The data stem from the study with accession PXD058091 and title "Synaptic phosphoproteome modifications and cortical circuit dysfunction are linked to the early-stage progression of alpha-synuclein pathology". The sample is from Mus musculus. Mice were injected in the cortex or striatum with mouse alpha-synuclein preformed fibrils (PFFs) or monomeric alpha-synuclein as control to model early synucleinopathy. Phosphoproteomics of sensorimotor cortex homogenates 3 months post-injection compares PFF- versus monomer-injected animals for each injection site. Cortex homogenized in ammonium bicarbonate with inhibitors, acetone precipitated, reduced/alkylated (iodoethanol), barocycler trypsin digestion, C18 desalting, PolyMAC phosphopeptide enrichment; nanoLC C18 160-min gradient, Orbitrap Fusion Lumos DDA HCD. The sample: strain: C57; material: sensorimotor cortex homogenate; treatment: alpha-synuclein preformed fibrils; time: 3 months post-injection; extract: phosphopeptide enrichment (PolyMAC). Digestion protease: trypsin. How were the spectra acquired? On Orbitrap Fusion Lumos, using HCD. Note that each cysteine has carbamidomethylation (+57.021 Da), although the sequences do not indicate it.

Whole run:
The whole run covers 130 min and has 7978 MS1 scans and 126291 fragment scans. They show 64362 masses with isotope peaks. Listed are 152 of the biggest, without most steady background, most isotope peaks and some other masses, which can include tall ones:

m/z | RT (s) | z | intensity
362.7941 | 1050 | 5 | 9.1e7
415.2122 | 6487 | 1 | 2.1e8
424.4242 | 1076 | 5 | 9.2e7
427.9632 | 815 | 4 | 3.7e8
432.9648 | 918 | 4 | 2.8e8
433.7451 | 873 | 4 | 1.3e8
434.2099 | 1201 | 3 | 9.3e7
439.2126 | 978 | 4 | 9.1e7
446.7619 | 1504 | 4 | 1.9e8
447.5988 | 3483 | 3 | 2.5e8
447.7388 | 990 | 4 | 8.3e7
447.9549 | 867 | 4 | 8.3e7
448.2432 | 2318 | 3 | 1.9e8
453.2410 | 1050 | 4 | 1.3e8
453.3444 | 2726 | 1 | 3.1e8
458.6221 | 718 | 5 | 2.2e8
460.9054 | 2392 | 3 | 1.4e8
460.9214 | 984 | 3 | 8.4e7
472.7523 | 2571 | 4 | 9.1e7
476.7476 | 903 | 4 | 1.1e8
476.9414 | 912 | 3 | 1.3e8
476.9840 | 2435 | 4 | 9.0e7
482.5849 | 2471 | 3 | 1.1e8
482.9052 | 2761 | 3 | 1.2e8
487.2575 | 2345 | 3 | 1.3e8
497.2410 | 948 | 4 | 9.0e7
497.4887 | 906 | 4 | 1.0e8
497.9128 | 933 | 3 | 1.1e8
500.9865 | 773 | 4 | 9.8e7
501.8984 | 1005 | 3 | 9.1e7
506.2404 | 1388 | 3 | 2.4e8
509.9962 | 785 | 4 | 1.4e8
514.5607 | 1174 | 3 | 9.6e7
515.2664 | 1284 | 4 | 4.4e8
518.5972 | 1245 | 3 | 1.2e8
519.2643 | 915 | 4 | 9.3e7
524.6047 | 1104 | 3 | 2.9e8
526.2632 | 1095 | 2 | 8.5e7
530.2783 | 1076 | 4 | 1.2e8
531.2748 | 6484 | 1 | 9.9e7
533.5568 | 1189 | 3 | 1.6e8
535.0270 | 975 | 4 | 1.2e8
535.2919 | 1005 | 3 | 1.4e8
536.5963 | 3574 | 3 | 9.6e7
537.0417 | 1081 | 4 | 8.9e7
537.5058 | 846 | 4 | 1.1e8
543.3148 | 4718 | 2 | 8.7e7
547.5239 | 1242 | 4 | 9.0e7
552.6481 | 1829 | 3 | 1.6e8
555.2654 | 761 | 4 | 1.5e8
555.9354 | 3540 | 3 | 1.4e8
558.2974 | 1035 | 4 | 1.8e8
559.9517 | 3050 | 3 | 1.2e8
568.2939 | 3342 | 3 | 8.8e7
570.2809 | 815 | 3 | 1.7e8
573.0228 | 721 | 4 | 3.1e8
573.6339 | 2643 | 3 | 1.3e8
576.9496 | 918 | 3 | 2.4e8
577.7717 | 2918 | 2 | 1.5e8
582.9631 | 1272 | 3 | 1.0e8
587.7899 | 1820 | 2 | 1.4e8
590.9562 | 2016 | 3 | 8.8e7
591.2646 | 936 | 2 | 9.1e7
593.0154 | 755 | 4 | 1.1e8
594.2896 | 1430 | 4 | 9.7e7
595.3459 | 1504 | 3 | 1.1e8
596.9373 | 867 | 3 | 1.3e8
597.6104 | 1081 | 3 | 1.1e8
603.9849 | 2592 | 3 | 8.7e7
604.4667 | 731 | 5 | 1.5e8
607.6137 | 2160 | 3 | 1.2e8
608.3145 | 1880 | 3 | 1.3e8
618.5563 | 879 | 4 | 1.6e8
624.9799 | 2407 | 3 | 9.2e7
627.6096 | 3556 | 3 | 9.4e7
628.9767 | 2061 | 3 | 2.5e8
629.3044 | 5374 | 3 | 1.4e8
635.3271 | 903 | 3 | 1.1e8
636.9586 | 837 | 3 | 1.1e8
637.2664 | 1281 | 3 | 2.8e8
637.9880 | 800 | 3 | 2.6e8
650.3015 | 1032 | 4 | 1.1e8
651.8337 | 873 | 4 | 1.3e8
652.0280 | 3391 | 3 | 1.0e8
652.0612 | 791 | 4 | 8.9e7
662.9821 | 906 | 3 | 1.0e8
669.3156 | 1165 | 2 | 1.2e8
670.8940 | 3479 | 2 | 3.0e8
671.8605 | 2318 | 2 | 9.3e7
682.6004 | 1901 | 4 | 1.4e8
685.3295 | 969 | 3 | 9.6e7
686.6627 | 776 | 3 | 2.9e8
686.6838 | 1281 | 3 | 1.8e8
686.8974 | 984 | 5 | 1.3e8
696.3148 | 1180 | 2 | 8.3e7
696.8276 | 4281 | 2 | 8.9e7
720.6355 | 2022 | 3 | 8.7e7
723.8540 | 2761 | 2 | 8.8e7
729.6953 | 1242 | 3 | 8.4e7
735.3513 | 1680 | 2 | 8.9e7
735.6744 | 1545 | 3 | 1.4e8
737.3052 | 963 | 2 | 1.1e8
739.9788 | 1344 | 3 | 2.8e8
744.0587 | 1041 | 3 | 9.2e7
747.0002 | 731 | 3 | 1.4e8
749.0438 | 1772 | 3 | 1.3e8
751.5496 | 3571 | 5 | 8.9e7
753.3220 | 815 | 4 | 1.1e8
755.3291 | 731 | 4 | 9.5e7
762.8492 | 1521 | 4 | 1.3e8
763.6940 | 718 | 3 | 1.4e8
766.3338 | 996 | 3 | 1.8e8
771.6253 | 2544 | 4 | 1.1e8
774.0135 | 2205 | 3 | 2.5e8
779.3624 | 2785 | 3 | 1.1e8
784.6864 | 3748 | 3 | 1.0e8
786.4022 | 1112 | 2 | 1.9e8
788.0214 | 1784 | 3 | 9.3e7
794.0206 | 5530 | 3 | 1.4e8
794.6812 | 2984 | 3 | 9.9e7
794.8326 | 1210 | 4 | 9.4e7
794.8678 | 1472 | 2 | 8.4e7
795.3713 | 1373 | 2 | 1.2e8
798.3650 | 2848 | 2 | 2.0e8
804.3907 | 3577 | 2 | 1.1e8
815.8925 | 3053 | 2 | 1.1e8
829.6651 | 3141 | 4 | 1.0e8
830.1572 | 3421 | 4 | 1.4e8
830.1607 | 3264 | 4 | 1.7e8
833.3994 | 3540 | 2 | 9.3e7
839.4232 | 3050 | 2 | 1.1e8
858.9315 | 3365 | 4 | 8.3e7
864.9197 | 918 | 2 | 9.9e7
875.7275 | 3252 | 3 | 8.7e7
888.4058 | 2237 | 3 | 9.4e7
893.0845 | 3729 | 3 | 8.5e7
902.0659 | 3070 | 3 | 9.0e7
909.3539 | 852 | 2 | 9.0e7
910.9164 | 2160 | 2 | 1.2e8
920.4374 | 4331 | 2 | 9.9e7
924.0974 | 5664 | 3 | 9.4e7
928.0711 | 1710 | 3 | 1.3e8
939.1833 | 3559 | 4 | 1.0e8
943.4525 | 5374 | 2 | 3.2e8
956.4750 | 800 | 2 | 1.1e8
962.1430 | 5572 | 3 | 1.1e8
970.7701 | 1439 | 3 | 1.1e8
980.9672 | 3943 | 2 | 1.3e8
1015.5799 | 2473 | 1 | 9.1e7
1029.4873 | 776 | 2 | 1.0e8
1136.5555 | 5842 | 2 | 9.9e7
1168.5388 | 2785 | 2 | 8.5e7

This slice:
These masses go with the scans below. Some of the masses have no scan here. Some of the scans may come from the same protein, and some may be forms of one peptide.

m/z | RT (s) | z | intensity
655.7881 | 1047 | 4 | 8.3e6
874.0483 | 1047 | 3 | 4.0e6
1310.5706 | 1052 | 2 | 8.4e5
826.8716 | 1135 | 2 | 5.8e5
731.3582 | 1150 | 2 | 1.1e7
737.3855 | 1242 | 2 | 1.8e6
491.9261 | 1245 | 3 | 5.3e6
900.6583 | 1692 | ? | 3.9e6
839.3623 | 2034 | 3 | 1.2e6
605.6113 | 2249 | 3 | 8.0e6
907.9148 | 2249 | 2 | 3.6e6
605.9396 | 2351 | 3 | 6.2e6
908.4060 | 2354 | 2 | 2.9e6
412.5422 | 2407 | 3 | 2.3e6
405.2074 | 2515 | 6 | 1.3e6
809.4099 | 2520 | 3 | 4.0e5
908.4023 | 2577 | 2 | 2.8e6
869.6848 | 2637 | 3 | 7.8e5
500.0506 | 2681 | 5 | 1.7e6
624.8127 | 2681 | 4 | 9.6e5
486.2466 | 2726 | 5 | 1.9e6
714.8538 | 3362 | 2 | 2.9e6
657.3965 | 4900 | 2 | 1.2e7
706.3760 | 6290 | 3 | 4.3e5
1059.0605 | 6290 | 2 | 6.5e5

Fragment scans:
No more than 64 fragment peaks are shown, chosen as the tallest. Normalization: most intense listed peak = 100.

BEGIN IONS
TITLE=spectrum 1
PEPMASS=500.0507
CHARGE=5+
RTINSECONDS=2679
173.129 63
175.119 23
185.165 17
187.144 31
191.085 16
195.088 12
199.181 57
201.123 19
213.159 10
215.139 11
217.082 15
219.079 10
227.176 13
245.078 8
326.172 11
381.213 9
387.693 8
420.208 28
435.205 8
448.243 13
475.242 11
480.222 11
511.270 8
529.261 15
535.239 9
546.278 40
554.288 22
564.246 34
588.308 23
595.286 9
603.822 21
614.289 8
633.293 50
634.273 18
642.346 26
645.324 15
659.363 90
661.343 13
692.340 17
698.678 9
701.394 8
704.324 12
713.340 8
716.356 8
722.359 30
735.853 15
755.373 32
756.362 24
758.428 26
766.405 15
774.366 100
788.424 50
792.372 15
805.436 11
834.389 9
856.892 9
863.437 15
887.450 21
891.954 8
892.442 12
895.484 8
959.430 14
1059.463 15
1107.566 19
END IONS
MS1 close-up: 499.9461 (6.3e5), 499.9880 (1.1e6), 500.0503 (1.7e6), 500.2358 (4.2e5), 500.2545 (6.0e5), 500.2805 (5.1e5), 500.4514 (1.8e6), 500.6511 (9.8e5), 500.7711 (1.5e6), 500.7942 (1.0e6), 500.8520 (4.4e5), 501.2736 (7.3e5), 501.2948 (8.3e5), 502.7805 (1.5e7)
Best match: MSIASSHGGHPLDVPDHVIAYHR [near certain]
Protein: Sickle tail protein (Skt, A2AQ25)
Fragment matches:
175.119	y1 +R
475.242	y3 +YH
546.278	y4 +A
659.363	y5 +I
758.428	y6 +V
895.484	y7 +H
448.243	y7++
1107.566	y9 +PD
554.288	y9++
603.822	y10++ +V
661.343	y11++ +D
766.405	y13++ +PL
511.270	y13+++
863.437	y15++ +GH
891.954	y16++ +G
698.678	y19+++ +SSH
722.359	y20+++ +A
219.079	b2 +MS
792.372	b16-H2O++
191.085	a2
326.172	internal PLD
Probably mixed in: LIETYFSK, charge 2, m/z 500.77; its peaks: b2 227.176, y3 381.213, y5 645.324, y6 774.366, y7 887.450

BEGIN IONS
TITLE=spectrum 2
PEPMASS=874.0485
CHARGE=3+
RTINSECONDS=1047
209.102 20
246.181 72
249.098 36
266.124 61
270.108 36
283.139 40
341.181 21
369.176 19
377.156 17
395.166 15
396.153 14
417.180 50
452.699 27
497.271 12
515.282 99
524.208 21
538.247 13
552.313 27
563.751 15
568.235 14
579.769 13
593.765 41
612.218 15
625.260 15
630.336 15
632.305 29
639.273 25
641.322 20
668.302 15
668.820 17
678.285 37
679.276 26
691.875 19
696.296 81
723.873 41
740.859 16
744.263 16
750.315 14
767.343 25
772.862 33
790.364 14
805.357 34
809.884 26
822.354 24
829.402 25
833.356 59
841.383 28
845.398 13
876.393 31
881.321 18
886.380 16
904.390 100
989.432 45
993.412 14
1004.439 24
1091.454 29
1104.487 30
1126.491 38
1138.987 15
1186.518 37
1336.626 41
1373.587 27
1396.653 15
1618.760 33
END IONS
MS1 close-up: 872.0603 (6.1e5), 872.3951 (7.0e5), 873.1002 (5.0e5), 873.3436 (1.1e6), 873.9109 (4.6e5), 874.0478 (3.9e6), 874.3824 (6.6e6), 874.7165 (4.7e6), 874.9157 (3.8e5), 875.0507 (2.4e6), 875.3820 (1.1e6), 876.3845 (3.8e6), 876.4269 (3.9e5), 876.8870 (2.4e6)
Best match: HQEETAHAPGQPLHCSTGS(+79.97)PGDVK [very likely] or HQEETAHAPGQPLHCS(+79.97)TGSPGDVK [long shot]
Too few site-determining ions to place the modification firmly.
Protein: Sickle tail protein (Skt, A2AQ25)
Fragment matches (first sequence):
246.181	y2 +VK
515.282	y5 +PGD
266.124	b2 +HQ
395.166	b3 +E
524.208	b4 +E
625.260	b5 +T
696.296	b6 +A
833.356	b7 +H
417.180	b7++
904.390	b8 +A
452.699	b8++
1186.518	b11 +PGQ
593.765	b11++
1396.653	b13 +PL
497.271	y5-H2O
641.322	y7-H3PO4
829.402	y9-H3PO4
989.432	y10-H3PO4
1126.491	y11-H3PO4
563.751	y11-H3PO4++
1336.626	y13-H3PO4
668.820	y13-H3PO4++
1618.760	y16-H3PO4
809.884	y16-H3PO4++
845.398	y17-H3PO4++
1104.487	y21-H2O++
249.098	b2-NH3
377.156	b3-H2O
678.285	b6-H2O
679.276	b6-NH3
886.380	b8-H2O
1004.439	b19-H3PO4++
1138.987	b22-H3PO4++
668.302	a6
805.357	a7
876.393	a8
841.383	precursor-H3PO4+++
209.102	internal AH
270.108	internal PGD
283.139	internal PGQ
369.176	internal PGDV
630.336	internal PGQPLH

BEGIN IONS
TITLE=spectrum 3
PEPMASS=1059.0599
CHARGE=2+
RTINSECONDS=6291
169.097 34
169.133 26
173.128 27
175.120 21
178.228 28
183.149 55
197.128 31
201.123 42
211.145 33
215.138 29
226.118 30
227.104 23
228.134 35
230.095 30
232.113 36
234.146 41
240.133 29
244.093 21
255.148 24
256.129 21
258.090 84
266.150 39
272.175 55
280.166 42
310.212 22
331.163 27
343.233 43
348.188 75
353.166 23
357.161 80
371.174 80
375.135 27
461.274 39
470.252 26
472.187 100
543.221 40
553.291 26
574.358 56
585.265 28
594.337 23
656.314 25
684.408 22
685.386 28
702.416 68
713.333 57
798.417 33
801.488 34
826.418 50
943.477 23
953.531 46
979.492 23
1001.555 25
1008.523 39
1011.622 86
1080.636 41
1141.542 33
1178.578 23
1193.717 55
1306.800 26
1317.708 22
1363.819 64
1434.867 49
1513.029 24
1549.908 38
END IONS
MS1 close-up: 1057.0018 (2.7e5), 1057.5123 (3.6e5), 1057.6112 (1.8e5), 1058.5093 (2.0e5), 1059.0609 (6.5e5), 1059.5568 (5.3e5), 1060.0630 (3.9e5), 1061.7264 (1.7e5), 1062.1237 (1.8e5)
Best match: IPCVDAGLIS(+79.97)PLVQLLNSK [near certain]
Protein: Rap1 GTPase-GDP dissociation stimulator 1 (Rap1gds1, E9Q912)
Fragment matches:
234.146	y2 +SK
348.188	y3 +N
461.274	y4 +L
574.358	y5 +L
702.416	y6 +Q
801.488	y7 +V
1011.622	y9 +PL
211.145	b2 +IP
371.174	b3 +C
470.252	b4 +V
585.265	b5 +D
656.314	b6 +A
713.333	b7 +G
826.418	b8 +L
331.163	y3-NH3
684.408	y6-H2O
685.386	y6-NH3
1080.636	y10-H3PO4
1193.717	y11-H3PO4
1306.800	y12-H3PO4
1363.819	y13-H3PO4
1434.867	y14-H3PO4
1549.908	y15-H3PO4
953.531	y18-H3PO4++
353.166	b3-H2O
1008.523	b10-H3PO4
1317.708	b13-H3PO4
183.149	a2
798.417	a8
228.134	internal VQ
230.095	internal PC-CO
244.093	internal DAG
258.090	internal PC
310.212	internal PLV
357.161	internal PCV
375.135	internal CVD
472.187	internal PCVD

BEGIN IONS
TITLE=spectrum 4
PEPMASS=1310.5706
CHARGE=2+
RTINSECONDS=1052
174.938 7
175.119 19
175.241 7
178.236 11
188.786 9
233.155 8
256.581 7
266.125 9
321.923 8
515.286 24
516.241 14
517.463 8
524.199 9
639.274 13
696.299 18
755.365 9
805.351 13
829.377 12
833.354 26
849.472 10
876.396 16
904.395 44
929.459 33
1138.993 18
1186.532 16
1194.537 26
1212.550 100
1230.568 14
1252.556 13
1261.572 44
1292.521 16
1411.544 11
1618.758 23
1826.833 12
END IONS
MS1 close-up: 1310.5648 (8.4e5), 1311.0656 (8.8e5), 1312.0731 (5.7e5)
Same neutral mass as scan 2, in a different charge state and at about the same time. Shared peaks include scan 2's b2, b6, b7, b8, b11 and y5.
Best match: HQEETAHAPGQPLHCSTGS(+79.97)PGDVK [toss-up] or HQEETAHAPGQPLHCS(+79.97)TGSPGDVK [long shot] or HQEETAHAPGQPLHCST(+79.97)GSPGDVK [long shot]
Too few site-determining ions to place the modification firmly.
Protein: Sickle tail protein (Skt, A2AQ25)
Fragment matches (first sequence):
515.286	y5
266.125	b2 +HQ
696.299	b6
833.354	b7 +H
904.395	b8 +A
1186.532	b11 +PGQ
1138.993	b22-H3PO4++
876.396	a8

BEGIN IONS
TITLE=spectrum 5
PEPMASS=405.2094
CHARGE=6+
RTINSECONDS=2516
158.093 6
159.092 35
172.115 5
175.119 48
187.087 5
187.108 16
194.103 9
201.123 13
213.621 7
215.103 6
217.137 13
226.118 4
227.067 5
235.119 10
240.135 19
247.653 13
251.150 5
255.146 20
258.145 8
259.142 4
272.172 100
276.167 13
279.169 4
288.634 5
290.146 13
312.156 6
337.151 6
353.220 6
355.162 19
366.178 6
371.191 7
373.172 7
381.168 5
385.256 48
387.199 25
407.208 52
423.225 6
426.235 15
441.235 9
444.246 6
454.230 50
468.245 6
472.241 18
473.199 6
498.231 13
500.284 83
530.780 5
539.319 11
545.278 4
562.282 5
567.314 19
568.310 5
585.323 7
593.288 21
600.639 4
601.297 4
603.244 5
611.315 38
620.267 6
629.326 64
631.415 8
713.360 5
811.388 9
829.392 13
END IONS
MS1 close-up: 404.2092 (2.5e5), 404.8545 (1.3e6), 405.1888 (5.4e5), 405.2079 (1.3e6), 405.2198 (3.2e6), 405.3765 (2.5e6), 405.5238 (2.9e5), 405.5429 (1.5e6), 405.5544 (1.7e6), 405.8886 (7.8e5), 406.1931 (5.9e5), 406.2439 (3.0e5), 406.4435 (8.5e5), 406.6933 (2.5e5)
Best match: MIDLHPHLNTHGPPHTLQPDR [toss-up]
Protein: Sickle tail protein (Skt, A2AQ25), if the peptide is right
Fragment matches:
175.119	y1 +R
290.146	y2 +D
387.199	y3 +P
194.103	y3++
530.780	y9++
158.093	y1-NH3
498.231	y4-NH3
611.315	y5-NH3
217.137	a2
Probably mixed in: EKDVLEDIPR, charge 3, m/z 405.22; its peaks: b2 258.145, y2 272.172, b3 373.172, y3 385.256, b4 472.241, y4 500.284, b5 585.323, y5 629.326, b7 829.392

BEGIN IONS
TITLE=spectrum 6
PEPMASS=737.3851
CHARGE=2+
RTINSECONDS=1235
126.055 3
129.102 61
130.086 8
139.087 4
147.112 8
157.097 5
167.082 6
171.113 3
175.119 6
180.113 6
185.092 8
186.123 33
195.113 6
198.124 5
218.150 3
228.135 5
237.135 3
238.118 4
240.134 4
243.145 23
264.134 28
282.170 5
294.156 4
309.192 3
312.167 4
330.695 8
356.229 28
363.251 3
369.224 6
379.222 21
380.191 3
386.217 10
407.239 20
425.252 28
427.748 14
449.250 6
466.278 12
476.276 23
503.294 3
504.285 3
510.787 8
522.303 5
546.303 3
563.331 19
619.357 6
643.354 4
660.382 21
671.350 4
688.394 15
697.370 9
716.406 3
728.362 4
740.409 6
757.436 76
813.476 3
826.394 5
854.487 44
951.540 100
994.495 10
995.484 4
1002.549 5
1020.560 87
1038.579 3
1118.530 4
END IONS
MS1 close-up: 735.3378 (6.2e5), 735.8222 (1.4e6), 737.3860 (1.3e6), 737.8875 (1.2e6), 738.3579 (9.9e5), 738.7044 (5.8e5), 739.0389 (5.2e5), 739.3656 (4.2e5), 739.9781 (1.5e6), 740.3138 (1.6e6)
Best match: IGGKS(+79.97)PPPPPPPPR [near certain]
Protein: Sickle tail protein (Skt, A2AQ25)
Fragment matches:
175.119	y1 +R
369.224	y3 +PP
466.278	y4 +P
563.331	y5 +P
660.382	y6 +P
757.436	y7 +P
379.222	y7++
854.487	y8 +P
427.748	y8++
951.540	y9 +P
476.276	y9++
1118.530	y10 +S(+79.97)
171.113	b2 +IG
228.135	b3 +G
356.229	b4 +K
449.250	y4-NH3
546.303	y5-NH3
643.354	y6-NH3
740.409	y7-NH3
1020.560	y10-H3PO4
510.787	y10-H3PO4++
425.252	b5-H3PO4
522.303	b6-H3PO4
619.357	b7-H3PO4
716.406	b8-H3PO4
407.239	b9-H3PO4++
504.285	b11-H3PO4++
688.394	precursor-H3PO4++
186.123	internal GK
195.113	internal PP
243.145	internal GGK

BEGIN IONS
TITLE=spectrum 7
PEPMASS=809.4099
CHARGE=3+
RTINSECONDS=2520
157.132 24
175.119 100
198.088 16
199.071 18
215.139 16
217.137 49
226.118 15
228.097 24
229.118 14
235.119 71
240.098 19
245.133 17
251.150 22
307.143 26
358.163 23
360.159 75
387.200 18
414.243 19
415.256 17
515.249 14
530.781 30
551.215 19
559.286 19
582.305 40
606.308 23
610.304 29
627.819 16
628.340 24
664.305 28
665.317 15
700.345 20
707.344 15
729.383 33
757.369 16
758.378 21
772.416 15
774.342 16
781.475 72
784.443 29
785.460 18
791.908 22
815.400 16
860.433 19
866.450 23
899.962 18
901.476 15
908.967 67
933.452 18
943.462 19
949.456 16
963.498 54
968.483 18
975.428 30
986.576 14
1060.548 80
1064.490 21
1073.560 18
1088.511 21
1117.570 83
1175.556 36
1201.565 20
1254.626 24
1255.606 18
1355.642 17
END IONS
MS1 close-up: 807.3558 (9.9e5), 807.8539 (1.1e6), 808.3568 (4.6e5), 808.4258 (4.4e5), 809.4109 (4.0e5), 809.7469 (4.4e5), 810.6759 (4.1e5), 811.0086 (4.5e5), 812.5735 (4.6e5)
Best match: MIDLHPHLNTHGPPHTLQPDR [near certain]
Protein: Sickle tail protein (Skt, A2AQ25)
Fragment matches:
175.119	y1 +R
387.200	y3 +PD
515.249	y4 +Q
628.340	y5 +L
729.383	y6 +T
866.450	y7 +H
963.498	y8 +P
1060.548	y9 +P
530.781	y9++
1117.570	y10 +G
559.286	y10++
1254.626	y11 +H
627.819	y11++
791.908	y14++ +LNT
860.433	y15++ +H
908.967	y16++ +P
245.133	b2 +MI
360.159	b3 +D
610.304	b5 +LH
707.344	b6 +P
899.962	y16-H2O++
968.483	y17-H2O++
217.137	a2
582.305	a5
215.139	internal TL
226.118	internal QP
229.118	internal ID
235.119	internal HP
251.150	internal LH

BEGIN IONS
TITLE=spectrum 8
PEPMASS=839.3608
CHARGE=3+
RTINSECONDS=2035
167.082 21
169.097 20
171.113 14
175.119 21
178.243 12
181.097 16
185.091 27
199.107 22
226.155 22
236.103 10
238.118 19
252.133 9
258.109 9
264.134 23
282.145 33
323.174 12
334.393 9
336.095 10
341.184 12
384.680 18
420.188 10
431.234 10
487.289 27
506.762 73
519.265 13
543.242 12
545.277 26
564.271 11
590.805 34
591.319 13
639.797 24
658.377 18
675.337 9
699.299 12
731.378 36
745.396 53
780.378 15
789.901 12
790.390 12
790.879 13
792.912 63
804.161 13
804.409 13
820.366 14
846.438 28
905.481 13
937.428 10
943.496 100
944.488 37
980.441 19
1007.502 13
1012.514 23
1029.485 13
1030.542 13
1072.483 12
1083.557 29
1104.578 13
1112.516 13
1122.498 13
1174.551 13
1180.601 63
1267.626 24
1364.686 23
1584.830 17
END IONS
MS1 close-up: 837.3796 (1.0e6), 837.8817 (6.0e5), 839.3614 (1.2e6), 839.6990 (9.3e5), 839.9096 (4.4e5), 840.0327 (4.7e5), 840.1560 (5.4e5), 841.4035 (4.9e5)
Best match: AAPTTSSSSS(+79.97)PPSPAS(+79.97)PTSLNQGAR [long shot] or AAPTTSS(+79.97)SSSPPSPAS(+79.97)PTSLNQGAR [long shot] or AAPTTSSS(+79.97)SSPPSPAS(+79.97)PTSLNQGAR [long shot] or AAPTTS(+79.97)SSSSPPSPAS(+79.97)PTSLNQGAR [long shot]
Too few site-determining ions to place the modification firmly.
Protein: Sickle tail protein (Skt, A2AQ25)
Fragment matches (first sequence):
175.119	y1 +R
431.234	y4 +QGA
545.277	y5 +N
745.396	y7 +SL
846.438	y8 +T
943.496	y9 +P
639.797	y12++ +PAS(+79.97)
780.378	y15++ +PPS
341.184	b4
1012.514	y10-H3PO4
506.762	y10-H3PO4++
1083.557	y11-H3PO4
1180.601	y12-H3PO4
590.805	y12-H3PO4++
1267.626	y13-H3PO4
1364.686	y14-H3PO4
731.378	y15-H3PO4++
323.174	b4-H2O
167.082	internal PS-H2O
169.097	internal AP
171.113	internal PT-CO
181.097	internal PT-H2O
185.091	internal PS
199.107	internal PT
264.134	internal PPS-H2O
282.145	internal PPS
336.095	internal PAS(+79.97)

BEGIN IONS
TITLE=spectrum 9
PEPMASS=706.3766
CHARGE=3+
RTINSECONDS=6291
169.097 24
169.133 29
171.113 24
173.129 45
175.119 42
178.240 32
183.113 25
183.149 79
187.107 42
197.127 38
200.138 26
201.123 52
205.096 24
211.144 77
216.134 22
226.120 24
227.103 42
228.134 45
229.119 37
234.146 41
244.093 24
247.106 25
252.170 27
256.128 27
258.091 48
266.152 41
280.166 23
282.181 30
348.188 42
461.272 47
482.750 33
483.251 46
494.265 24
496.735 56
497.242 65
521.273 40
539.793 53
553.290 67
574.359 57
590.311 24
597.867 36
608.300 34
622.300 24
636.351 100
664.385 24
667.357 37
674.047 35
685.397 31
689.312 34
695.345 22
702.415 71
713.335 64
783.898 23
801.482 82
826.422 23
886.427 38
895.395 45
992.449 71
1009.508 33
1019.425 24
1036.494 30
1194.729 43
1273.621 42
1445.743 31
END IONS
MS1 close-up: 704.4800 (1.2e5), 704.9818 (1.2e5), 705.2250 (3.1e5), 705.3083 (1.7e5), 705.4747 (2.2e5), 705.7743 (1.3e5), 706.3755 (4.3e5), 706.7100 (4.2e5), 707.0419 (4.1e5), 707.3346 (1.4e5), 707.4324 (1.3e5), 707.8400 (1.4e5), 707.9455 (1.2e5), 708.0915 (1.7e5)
Same neutral mass as scan 3, in a different charge state and at about the same time. Recurring here: scan 3's b7, b8, y2, y3, y4, y5, y6 and y7.
Best match: IPCVDAGLIS(+79.97)PLVQLLNSK [near certain]
Protein: Rap1 GTPase-GDP dissociation stimulator 1 (Rap1gds1, E9Q912)
Fragment matches:
234.146	y2 +SK
348.188	y3 +N
461.272	y4 +L
574.359	y5 +L
702.415	y6 +Q
801.482	y7 +V
211.144	b2 +IP
713.335	b7
826.422	b8 +L
216.134	y2-H2O
685.397	y6-NH3
183.149	a2
244.093	internal DAG

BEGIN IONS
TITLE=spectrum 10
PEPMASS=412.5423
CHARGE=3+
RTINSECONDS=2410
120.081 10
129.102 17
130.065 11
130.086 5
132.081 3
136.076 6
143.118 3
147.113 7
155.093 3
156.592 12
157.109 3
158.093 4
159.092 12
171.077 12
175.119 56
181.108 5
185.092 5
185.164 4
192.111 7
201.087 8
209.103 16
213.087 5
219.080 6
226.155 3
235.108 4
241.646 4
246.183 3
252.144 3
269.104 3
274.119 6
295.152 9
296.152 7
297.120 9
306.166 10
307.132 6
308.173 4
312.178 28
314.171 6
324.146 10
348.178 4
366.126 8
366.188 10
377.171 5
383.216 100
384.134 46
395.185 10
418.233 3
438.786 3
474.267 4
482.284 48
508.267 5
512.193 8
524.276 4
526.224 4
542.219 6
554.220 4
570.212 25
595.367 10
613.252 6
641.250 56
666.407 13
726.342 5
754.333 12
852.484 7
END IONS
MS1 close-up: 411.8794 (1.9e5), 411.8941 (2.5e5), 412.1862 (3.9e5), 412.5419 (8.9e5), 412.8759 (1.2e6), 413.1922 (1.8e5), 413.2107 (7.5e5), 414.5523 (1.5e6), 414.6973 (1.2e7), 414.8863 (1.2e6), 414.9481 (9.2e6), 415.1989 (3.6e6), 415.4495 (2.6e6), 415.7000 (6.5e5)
Best match: DMHWALVAHR [near certain]
Protein: Disco interacting protein 2 homolog C (Dip2c, E9PWR4)
Fragment matches:
175.119	y1 +R
312.178	y2 +H
156.592	y2++
383.216	y3 +A
192.111	y3++
482.284	y4 +V
241.646	y4++
595.367	y5 +L
666.407	y6 +A
852.484	y7 +W
384.134	b3 +DMH
570.212	b4 +W
641.250	b5 +A
754.333	b6 +L
157.109	y1-H2O
158.093	y1-NH3
295.152	y2-NH3
366.188	y3-NH3
418.233	y7-NH3++
366.126	b3-H2O
219.080	a2
542.219	a4
613.252	a5
726.342	a6
181.108	internal AH-CO
209.103	internal AH
269.104	internal MH
296.152	internal HW-CO
308.173	internal VAH
324.146	internal HW
395.185	internal HWA
508.267	internal HWAL
526.224	internal MHWA
159.092	imm(W)

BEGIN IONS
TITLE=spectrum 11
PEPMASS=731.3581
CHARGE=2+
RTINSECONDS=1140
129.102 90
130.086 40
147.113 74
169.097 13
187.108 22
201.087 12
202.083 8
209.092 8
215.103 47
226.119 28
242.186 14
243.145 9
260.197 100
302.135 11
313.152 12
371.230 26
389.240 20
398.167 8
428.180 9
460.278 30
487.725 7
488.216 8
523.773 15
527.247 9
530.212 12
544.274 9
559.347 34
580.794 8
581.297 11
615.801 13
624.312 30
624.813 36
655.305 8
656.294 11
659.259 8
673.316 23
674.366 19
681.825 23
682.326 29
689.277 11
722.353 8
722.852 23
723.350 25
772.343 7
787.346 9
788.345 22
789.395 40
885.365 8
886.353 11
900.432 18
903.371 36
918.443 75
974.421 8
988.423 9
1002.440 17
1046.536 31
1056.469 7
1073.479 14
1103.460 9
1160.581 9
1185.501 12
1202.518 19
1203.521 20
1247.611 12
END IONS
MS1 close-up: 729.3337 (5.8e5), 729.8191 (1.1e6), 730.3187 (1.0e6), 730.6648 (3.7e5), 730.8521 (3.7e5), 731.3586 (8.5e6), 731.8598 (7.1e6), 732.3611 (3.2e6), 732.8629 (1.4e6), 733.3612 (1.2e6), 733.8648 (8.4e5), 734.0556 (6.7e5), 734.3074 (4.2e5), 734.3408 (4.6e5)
Best match: VDSNKEDDVAELK [near certain]
Protein: Rap1 GTPase-GDP dissociation stimulator 1 (Rap1gds1, E9Q912)
Fragment matches:
147.113	y1 +K
260.197	y2 +L
389.240	y3 +E
460.278	y4 +A
559.347	y5 +V
789.395	y7 +DD
918.443	y8 +E
1046.536	y9 +K
523.773	y9++
1160.581	y10 +N
580.794	y10++
1247.611	y11 +S
624.312	y11++
681.825	y12++ +D
215.103	b2 +VD
302.135	b3 +S
544.274	b5 +NK
673.316	b6 +E
788.345	b7 +D
903.371	b8 +D
1002.440	b9 +V
1073.479	b10 +A
1202.518	b11 +E
129.102	y1-H2O
130.086	y1-NH3
242.186	y2-H2O
371.230	y3-H2O
900.432	y8-H2O
615.801	y11-NH3++
398.167	b4-H2O
527.247	b5-NH3
655.305	b6-H2O
656.294	b6-NH3
885.365	b8-H2O
1185.501	b11-NH3
187.108	a2
722.353	precursor-H2O++
722.852	precursor-NH3++
201.087	internal AE
202.083	internal SN
243.145	internal NK
581.297	y10++ iso1
624.813	y11++ iso1
682.326	y12++ iso1
723.350	precursor-NH3++ iso1
1203.521	b11 iso1

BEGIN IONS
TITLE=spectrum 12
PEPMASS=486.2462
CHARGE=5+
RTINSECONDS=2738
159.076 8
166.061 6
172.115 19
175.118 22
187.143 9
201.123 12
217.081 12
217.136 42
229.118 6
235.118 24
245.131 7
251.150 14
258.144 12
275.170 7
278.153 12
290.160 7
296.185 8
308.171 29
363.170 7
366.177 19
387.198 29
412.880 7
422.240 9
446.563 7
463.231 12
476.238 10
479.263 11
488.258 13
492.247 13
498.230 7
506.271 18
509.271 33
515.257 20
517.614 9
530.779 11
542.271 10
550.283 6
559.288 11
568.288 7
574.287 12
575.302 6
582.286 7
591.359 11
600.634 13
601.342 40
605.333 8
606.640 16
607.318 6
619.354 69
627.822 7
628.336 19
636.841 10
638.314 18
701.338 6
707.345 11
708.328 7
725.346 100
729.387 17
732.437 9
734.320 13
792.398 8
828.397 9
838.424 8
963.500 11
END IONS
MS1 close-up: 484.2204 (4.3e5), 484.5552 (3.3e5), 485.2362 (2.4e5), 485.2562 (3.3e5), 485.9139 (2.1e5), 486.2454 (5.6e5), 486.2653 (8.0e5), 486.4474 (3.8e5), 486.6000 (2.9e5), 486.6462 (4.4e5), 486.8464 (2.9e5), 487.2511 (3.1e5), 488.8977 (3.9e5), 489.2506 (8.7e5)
Against scan 7, this peptide measures about 0.99 Da heavier. The peaks in common include that scan's y3, y4, y5, y6, y8, y9++, y10++ and y11++. Moved by the same mass, divided by the ion's charge: that scan's y14++ to 792.398.
Best match: MIDLHPHLN(+0.98)THGPPHTLQPDR [very likely]
Protein: Sickle tail protein (Skt, A2AQ25)
Fragment matches:
175.118	y1 +R
387.198	y3 +PD
515.257	y4 +Q
628.336	y5 +L
729.387	y6 +T
963.500	y8 +PH
530.779	y9++ +P
559.288	y10++ +G
627.822	y11++ +H
792.398	y14++ +LN(+0.98)T
574.287	y15+++ +H
606.640	y16+++ +P
245.131	b2 +MI
707.345	b6
638.314	b17+++
498.230	y4-NH3
550.283	y10-H2O++
217.136	a2
366.177	internal DLH
463.231	internal DLHP
479.263	internal IDLH
701.338	internal PHLN(+0.98)TH

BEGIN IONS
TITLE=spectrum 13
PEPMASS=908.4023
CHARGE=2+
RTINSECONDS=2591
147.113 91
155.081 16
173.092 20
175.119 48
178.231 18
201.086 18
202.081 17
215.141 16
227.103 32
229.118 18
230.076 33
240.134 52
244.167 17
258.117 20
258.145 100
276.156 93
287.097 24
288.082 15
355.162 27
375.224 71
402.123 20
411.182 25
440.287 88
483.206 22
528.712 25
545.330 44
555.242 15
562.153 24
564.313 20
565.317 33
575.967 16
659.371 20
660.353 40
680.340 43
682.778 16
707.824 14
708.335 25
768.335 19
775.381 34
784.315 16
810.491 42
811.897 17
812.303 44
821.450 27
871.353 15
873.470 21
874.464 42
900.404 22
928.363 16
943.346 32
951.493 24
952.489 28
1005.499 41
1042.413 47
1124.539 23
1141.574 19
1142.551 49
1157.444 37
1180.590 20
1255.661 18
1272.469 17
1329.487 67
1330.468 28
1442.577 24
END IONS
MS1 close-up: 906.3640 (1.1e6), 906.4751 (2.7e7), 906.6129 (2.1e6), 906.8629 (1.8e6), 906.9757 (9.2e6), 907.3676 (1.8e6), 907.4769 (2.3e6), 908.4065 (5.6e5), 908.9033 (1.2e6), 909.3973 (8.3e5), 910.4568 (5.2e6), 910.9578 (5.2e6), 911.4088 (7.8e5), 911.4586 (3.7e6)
Best match: NDGNCIHMVDN(+0.98)GIVEK [very likely] or NDGN(+0.98)CIHMVDNGIVEK [long shot]
Too few site-determining ions to place the modification firmly.
Protein: Rap1 GTPase-GDP dissociation stimulator 1 (Rap1gds1, E9Q912)
Fragment matches (first sequence):
147.113	y1 +K
276.156	y2 +E
375.224	y3 +V
545.330	y5 +GI
660.353	y6 +N(+0.98)
775.381	y7 +D
874.464	y8 +V
1005.499	y9 +M
1142.551	y10 +H
708.335	y12++ +CI
230.076	b2 +ND
287.097	b3 +G
258.145	y2-H2O
1124.539	y10-H2O
202.081	a2
288.082	internal DN(+0.98)G
411.182	internal CIH
483.206	internal HMVD

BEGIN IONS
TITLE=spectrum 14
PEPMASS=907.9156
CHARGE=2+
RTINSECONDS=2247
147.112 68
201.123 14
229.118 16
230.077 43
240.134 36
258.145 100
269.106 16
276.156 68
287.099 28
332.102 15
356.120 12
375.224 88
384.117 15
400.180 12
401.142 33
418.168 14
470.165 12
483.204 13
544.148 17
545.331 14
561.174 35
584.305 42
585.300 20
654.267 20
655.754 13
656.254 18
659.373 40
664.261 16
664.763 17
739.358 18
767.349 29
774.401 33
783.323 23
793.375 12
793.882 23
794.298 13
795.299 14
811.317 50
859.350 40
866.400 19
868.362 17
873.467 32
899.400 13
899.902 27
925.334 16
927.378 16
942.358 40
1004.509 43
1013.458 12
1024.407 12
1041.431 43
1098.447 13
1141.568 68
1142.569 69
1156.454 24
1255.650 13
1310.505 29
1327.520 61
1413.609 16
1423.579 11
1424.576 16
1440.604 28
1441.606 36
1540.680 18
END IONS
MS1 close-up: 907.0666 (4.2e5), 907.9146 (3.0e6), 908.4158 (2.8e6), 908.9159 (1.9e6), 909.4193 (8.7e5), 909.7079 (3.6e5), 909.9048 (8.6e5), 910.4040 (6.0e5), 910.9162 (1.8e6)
Against scan 13, this peptide measures about 0.97 Da lighter. Recurring here: scan 13's b2, b3, y1, y2, y3 and y5. Moved by the same mass: that scan's y6 to 659.373, y7 to 774.401, y9 to 1004.509, y10 to 1141.568.
Best match: NDGNCIHMVDNGIVEK [near certain]
Protein: Rap1 GTPase-GDP dissociation stimulator 1 (Rap1gds1, E9Q912)
Fragment matches:
147.112	y1 +K
276.156	y2 +E
375.224	y3 +V
545.331	y5 +GI
659.373	y6 +N
774.401	y7 +D
873.467	y8 +V
1004.509	y9 +M
1141.568	y10 +H
793.375	y14++
230.077	b2 +ND
287.099	b3 +G
401.142	b4 +N
561.174	b5 +C
811.317	b7 +IH
942.358	b8 +M
1041.431	b9 +V
1156.454	b10 +D
1327.520	b12 +NG
664.261	b12++
1440.604	b13 +I
258.145	y2-H2O
384.117	b4-NH3
544.148	b5-NH3
925.334	b8-NH3
1024.407	b9-NH3
655.754	b12-NH3++
1423.579	b13-NH3
783.323	a7
899.400	precursor-NH3++
201.123	internal VE-CO
229.118	internal VE
269.106	internal HM
332.102	internal GNC
400.180	internal DNGI
483.204	internal HMVD
656.254	b12-NH3++ iso1
664.763	b12++ iso1
793.882	y14++ iso1
899.902	precursor-NH3++ iso1
1142.569	y10 iso1
1424.576	b13-NH3 iso1
1441.606	b13 iso1

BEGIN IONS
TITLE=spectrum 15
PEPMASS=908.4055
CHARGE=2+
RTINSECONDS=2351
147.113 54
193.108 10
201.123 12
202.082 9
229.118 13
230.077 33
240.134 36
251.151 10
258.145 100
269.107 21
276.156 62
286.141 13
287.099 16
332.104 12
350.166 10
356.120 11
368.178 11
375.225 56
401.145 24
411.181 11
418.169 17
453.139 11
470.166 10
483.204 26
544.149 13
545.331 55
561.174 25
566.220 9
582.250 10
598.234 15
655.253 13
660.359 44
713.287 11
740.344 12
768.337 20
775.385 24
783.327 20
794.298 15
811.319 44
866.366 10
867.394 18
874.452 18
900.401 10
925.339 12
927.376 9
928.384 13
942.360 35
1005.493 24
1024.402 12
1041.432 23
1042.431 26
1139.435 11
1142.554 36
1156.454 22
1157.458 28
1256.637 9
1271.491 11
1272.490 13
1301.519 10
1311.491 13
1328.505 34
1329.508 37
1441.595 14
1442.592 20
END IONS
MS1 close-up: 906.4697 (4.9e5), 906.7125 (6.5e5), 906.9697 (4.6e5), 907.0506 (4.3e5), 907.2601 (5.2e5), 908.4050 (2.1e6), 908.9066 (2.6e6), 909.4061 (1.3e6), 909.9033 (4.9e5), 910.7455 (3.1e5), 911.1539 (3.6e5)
Same precursor as scan 13, but 4 min earlier. Shared peaks include that scan's y2, y3, y5, y6, y7, y8, y9 and y10.
Best match: NDGNCIHMVDN(+0.98)GIVEK [near certain]
Protein: Rap1 GTPase-GDP dissociation stimulator 1 (Rap1gds1, E9Q912)
Fragment matches:
147.113	y1 +K
276.156	y2 +E
375.225	y3 +V
545.331	y5 +GI
660.359	y6 +N(+0.98)
775.385	y7 +D
874.452	y8 +V
1005.493	y9 +M
1142.554	y10 +H
230.077	b2 +ND
287.099	b3 +G
401.145	b4 +N
561.174	b5 +C
811.319	b7 +IH
942.360	b8 +M
1041.432	b9 +V
1156.454	b10 +D
1271.491	b11 +N(+0.98)
1328.505	b12 +G
1441.595	b13 +I
258.145	y2-H2O
544.149	b5-NH3
794.298	b7-NH3
925.339	b8-NH3
1024.402	b9-NH3
1139.435	b10-NH3
202.082	a2
783.327	a7
201.123	internal VE-CO
229.118	internal VE
251.151	internal IH
269.107	internal HM
286.141	internal N(+0.98)GI
332.104	internal GNC
368.178	internal HMV
411.181	internal CIH
483.204	internal HMVD
1042.431	b9 iso1
1157.458	b10 iso1
1272.490	b11 iso1
1329.508	b12 iso1
1442.592	b13 iso1

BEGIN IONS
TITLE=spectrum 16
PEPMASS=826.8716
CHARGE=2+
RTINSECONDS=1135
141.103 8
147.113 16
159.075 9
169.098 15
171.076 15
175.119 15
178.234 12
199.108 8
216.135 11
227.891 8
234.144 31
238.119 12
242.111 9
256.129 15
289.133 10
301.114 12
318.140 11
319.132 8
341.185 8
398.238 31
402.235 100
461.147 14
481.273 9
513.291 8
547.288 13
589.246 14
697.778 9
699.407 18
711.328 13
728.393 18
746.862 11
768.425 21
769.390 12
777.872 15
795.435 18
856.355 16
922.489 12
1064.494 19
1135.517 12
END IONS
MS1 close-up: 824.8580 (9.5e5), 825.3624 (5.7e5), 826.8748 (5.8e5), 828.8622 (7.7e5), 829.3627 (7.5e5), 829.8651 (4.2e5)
Best match: AGGDCKPTS(+79.97)PSLPASK [very likely]
Protein: Sickle tail protein (Skt, A2AQ25)
Fragment matches:
147.113	y1 +K
234.144	y2 +S
402.235	y4 +PA
699.407	y7 +PSL
1064.494	y10 +PTS(+79.97)
301.114	b4
461.147	b5 +C
589.246	b6 +K
216.135	y2-H2O
768.425	y8-H3PO4
856.355	b9-H3PO4
777.872	precursor-H3PO4++
141.103	internal PA-CO
159.075	internal AS
169.098	internal PA
199.108	internal PT
238.119	internal PAS-H2O
256.129	internal PAS
289.133	internal CK

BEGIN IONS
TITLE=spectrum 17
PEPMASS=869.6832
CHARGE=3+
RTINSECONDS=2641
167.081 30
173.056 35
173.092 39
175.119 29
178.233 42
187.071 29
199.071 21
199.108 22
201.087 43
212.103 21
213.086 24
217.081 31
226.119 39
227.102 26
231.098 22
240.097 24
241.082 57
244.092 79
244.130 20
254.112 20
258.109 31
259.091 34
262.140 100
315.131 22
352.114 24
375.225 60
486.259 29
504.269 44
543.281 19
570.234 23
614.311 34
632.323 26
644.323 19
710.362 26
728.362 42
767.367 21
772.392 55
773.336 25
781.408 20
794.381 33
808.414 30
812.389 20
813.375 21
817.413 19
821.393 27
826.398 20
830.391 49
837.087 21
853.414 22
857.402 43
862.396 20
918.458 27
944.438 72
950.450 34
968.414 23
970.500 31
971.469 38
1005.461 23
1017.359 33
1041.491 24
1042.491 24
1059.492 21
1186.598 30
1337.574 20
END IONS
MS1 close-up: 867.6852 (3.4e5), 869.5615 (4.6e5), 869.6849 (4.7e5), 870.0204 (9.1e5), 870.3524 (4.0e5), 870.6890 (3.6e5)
Best match: GDAAGDKLELSEDS(+79.97)PNS(+79.97)EQELDK [toss-up] or GDAAGDKLELS(+79.97)EDSPNS(+79.97)EQELDK [long shot]
Too few site-determining ions to place the modification firmly.
Protein: Sickle tail protein (Skt, A2AQ25)
Fragment matches (first sequence):
262.140	y2 +DK
375.225	y3 +L
504.269	y4 +E
632.323	y5 +Q
570.234	y9++
173.056	b2 +GD
244.092	b3 +A
315.131	b4 +A
728.362	b8
857.402	b9 +E
970.500	b10 +L
244.130	y2-H2O
486.259	y4-H2O
614.311	y5-H2O
830.391	y7-H3PO4
944.438	y8-H3PO4
1041.491	y9-H3PO4
258.109	internal DAA
1042.491	y9-H3PO4 iso1

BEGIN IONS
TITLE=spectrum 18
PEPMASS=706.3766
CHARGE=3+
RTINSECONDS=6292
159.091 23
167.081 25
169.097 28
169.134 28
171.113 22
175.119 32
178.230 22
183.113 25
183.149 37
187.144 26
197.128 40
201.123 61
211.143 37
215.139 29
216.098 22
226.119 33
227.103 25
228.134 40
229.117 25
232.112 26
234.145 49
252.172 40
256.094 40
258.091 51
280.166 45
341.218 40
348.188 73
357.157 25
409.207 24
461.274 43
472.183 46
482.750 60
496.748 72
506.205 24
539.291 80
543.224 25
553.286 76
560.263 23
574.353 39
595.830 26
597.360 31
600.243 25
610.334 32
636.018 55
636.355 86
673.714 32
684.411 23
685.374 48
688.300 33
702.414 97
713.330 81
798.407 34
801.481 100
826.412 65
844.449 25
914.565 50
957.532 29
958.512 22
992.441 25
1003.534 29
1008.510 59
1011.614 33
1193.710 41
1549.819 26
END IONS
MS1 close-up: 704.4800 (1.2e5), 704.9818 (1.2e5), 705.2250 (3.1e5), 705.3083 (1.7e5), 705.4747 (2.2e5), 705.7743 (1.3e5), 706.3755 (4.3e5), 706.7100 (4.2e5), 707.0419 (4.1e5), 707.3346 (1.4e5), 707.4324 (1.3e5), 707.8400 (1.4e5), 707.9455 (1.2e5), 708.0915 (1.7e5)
Same precursor as scan 9 and at about the same time. The peaks in common include scan 9's b7, b8, y2, y3, y4, y5, y6 and y7.
Best match: IPCVDAGLIS(+79.97)PLVQLLNSK [near certain]
Protein: Rap1 GTPase-GDP dissociation stimulator 1 (Rap1gds1, E9Q912)
Fragment matches:
234.145	y2 +SK
348.188	y3 +N
461.274	y4 +L
574.353	y5 +L
702.414	y6 +Q
801.481	y7 +V
914.565	y8 +L
1011.614	y9 +P
211.143	b2 +IP
713.330	b7
826.412	b8 +L
684.411	y6-H2O
1193.710	y11-H3PO4
597.360	y11-H3PO4++
1008.510	b10-H3PO4
183.149	a2
673.714	precursor-H3PO4+++
341.218	internal LVQ
357.157	internal PCV
472.183	internal PCVD
543.224	internal PCVDA
600.243	internal PCVDAG

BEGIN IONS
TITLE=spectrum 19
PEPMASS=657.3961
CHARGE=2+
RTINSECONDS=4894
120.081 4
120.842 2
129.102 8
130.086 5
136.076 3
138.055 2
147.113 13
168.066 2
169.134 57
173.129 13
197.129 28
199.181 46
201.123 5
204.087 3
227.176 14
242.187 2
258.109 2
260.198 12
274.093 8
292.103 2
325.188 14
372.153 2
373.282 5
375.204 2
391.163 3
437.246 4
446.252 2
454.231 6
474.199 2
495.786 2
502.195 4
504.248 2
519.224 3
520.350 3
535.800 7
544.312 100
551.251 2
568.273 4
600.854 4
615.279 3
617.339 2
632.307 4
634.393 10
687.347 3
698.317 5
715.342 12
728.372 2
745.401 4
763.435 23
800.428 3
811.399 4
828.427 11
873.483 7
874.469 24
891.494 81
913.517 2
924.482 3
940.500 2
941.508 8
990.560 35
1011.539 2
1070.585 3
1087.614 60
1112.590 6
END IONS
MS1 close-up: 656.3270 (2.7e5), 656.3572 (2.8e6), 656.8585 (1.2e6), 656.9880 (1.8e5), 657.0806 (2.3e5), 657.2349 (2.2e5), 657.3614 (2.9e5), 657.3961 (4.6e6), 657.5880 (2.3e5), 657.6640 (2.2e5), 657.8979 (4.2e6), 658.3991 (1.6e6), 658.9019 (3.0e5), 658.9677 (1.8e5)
Best match: LLPVQENFLLK [near certain]
Protein: Calbindin (Calb1, P12658) (or a close relative)
Fragment matches:
147.113	y1 +K
260.198	y2 +L
373.282	y3 +L
520.350	y4 +F
634.393	y5 +N
763.435	y6 +E
891.494	y7 +Q
446.252	y7++
990.560	y8 +V
495.786	y8++
1087.614	y9 +P
544.312	y9++
600.854	y10++ +L
227.176	b2 +LL
941.508	b8
129.102	y1-H2O
130.086	y1-NH3
242.187	y2-H2O
873.483	y7-H2O
874.469	y7-NH3
437.246	y7-H2O++
1070.585	y9-NH3
535.800	y9-NH3++
924.482	b8-NH3
199.181	a2
913.517	a8
169.134	internal PV-CO
197.129	internal PV
258.109	internal QE
325.188	internal PVQ
372.153	internal QEN
375.204	internal NFL
391.163	internal ENF
454.231	internal PVQE
504.248	internal ENFL
519.224	internal QENF
568.273	internal PVQEN
715.342	internal PVQENF
120.081	imm(F)

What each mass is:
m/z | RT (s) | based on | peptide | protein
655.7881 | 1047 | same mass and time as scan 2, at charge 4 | HQEETAHAPGQPLHCSTGS(+79.97)PGDVK (site uncertain) | Skt
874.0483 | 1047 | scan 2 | HQEETAHAPGQPLHCSTGS(+79.97)PGDVK (site uncertain) | Skt
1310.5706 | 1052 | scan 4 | HQEETAHAPGQPLHCSTGS(+79.97)PGDVK (site uncertain) | Skt
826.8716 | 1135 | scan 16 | AGGDCKPTS(+79.97)PSLPASK | Skt
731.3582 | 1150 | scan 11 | VDSNKEDDVAELK | Rap1gds1
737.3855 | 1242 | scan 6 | IGGKS(+79.97)PPPPPPPPR | Skt
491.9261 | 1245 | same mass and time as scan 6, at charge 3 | IGGKS(+79.97)PPPPPPPPR | Skt
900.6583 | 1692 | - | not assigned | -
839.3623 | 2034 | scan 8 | AAPTTSSSSS(+79.97)PPSPAS(+79.97)PTSLNQGAR (site uncertain) | Skt
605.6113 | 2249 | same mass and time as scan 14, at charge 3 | NDGNCIHMVDNGIVEK | Rap1gds1
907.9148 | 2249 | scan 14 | NDGNCIHMVDNGIVEK | Rap1gds1
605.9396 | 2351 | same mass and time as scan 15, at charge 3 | NDGNCIHMVDN(+0.98)GIVEK | Rap1gds1
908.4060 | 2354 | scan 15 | NDGNCIHMVDN(+0.98)GIVEK | Rap1gds1
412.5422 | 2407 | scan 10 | DMHWALVAHR | Dip2c
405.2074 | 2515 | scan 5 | MIDLHPHLNTHGPPHTLQPDR (uncertain) | Skt, if the peptide is right
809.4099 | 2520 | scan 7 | MIDLHPHLNTHGPPHTLQPDR | Skt
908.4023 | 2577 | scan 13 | NDGNCIHMVDN(+0.98)GIVEK (site uncertain) | Rap1gds1
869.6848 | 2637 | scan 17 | GDAAGDKLELSEDS(+79.97)PNS(+79.97)EQELDK (site uncertain) | Skt
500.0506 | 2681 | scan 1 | MSIASSHGGHPLDVPDHVIAYHR | Skt
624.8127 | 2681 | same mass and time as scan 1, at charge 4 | MSIASSHGGHPLDVPDHVIAYHR | Skt
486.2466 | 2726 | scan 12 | MIDLHPHLN(+0.98)THGPPHTLQPDR | Skt
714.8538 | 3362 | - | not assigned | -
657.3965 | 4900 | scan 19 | LLPVQENFLLK | Calb1 (or a close relative)
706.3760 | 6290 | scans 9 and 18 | IPCVDAGLIS(+79.97)PLVQLLNSK | Rap1gds1
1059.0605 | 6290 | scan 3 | IPCVDAGLIS(+79.97)PLVQLLNSK | Rap1gds1

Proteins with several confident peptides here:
- Scans 1, 2, 4, 6, 7, 8, 12, 16 and 17: 7 peptides of Sickle tail protein (Skt, A2AQ25). These scans cover residues 404-426, 483-503, 851-874, 1022-1058, 1788-1803 and 1890-1914 of its 1946 residues. Scan 5 may belong here too.
- Scans 3, 9, 11, 13, 14, 15 and 18: 3 peptides of Rap1 GTPase-GDP dissociation stimulator 1 (Rap1gds1, E9Q912). These scans cover residues 83-101, 278-290 and 346-361 of its 607 residues.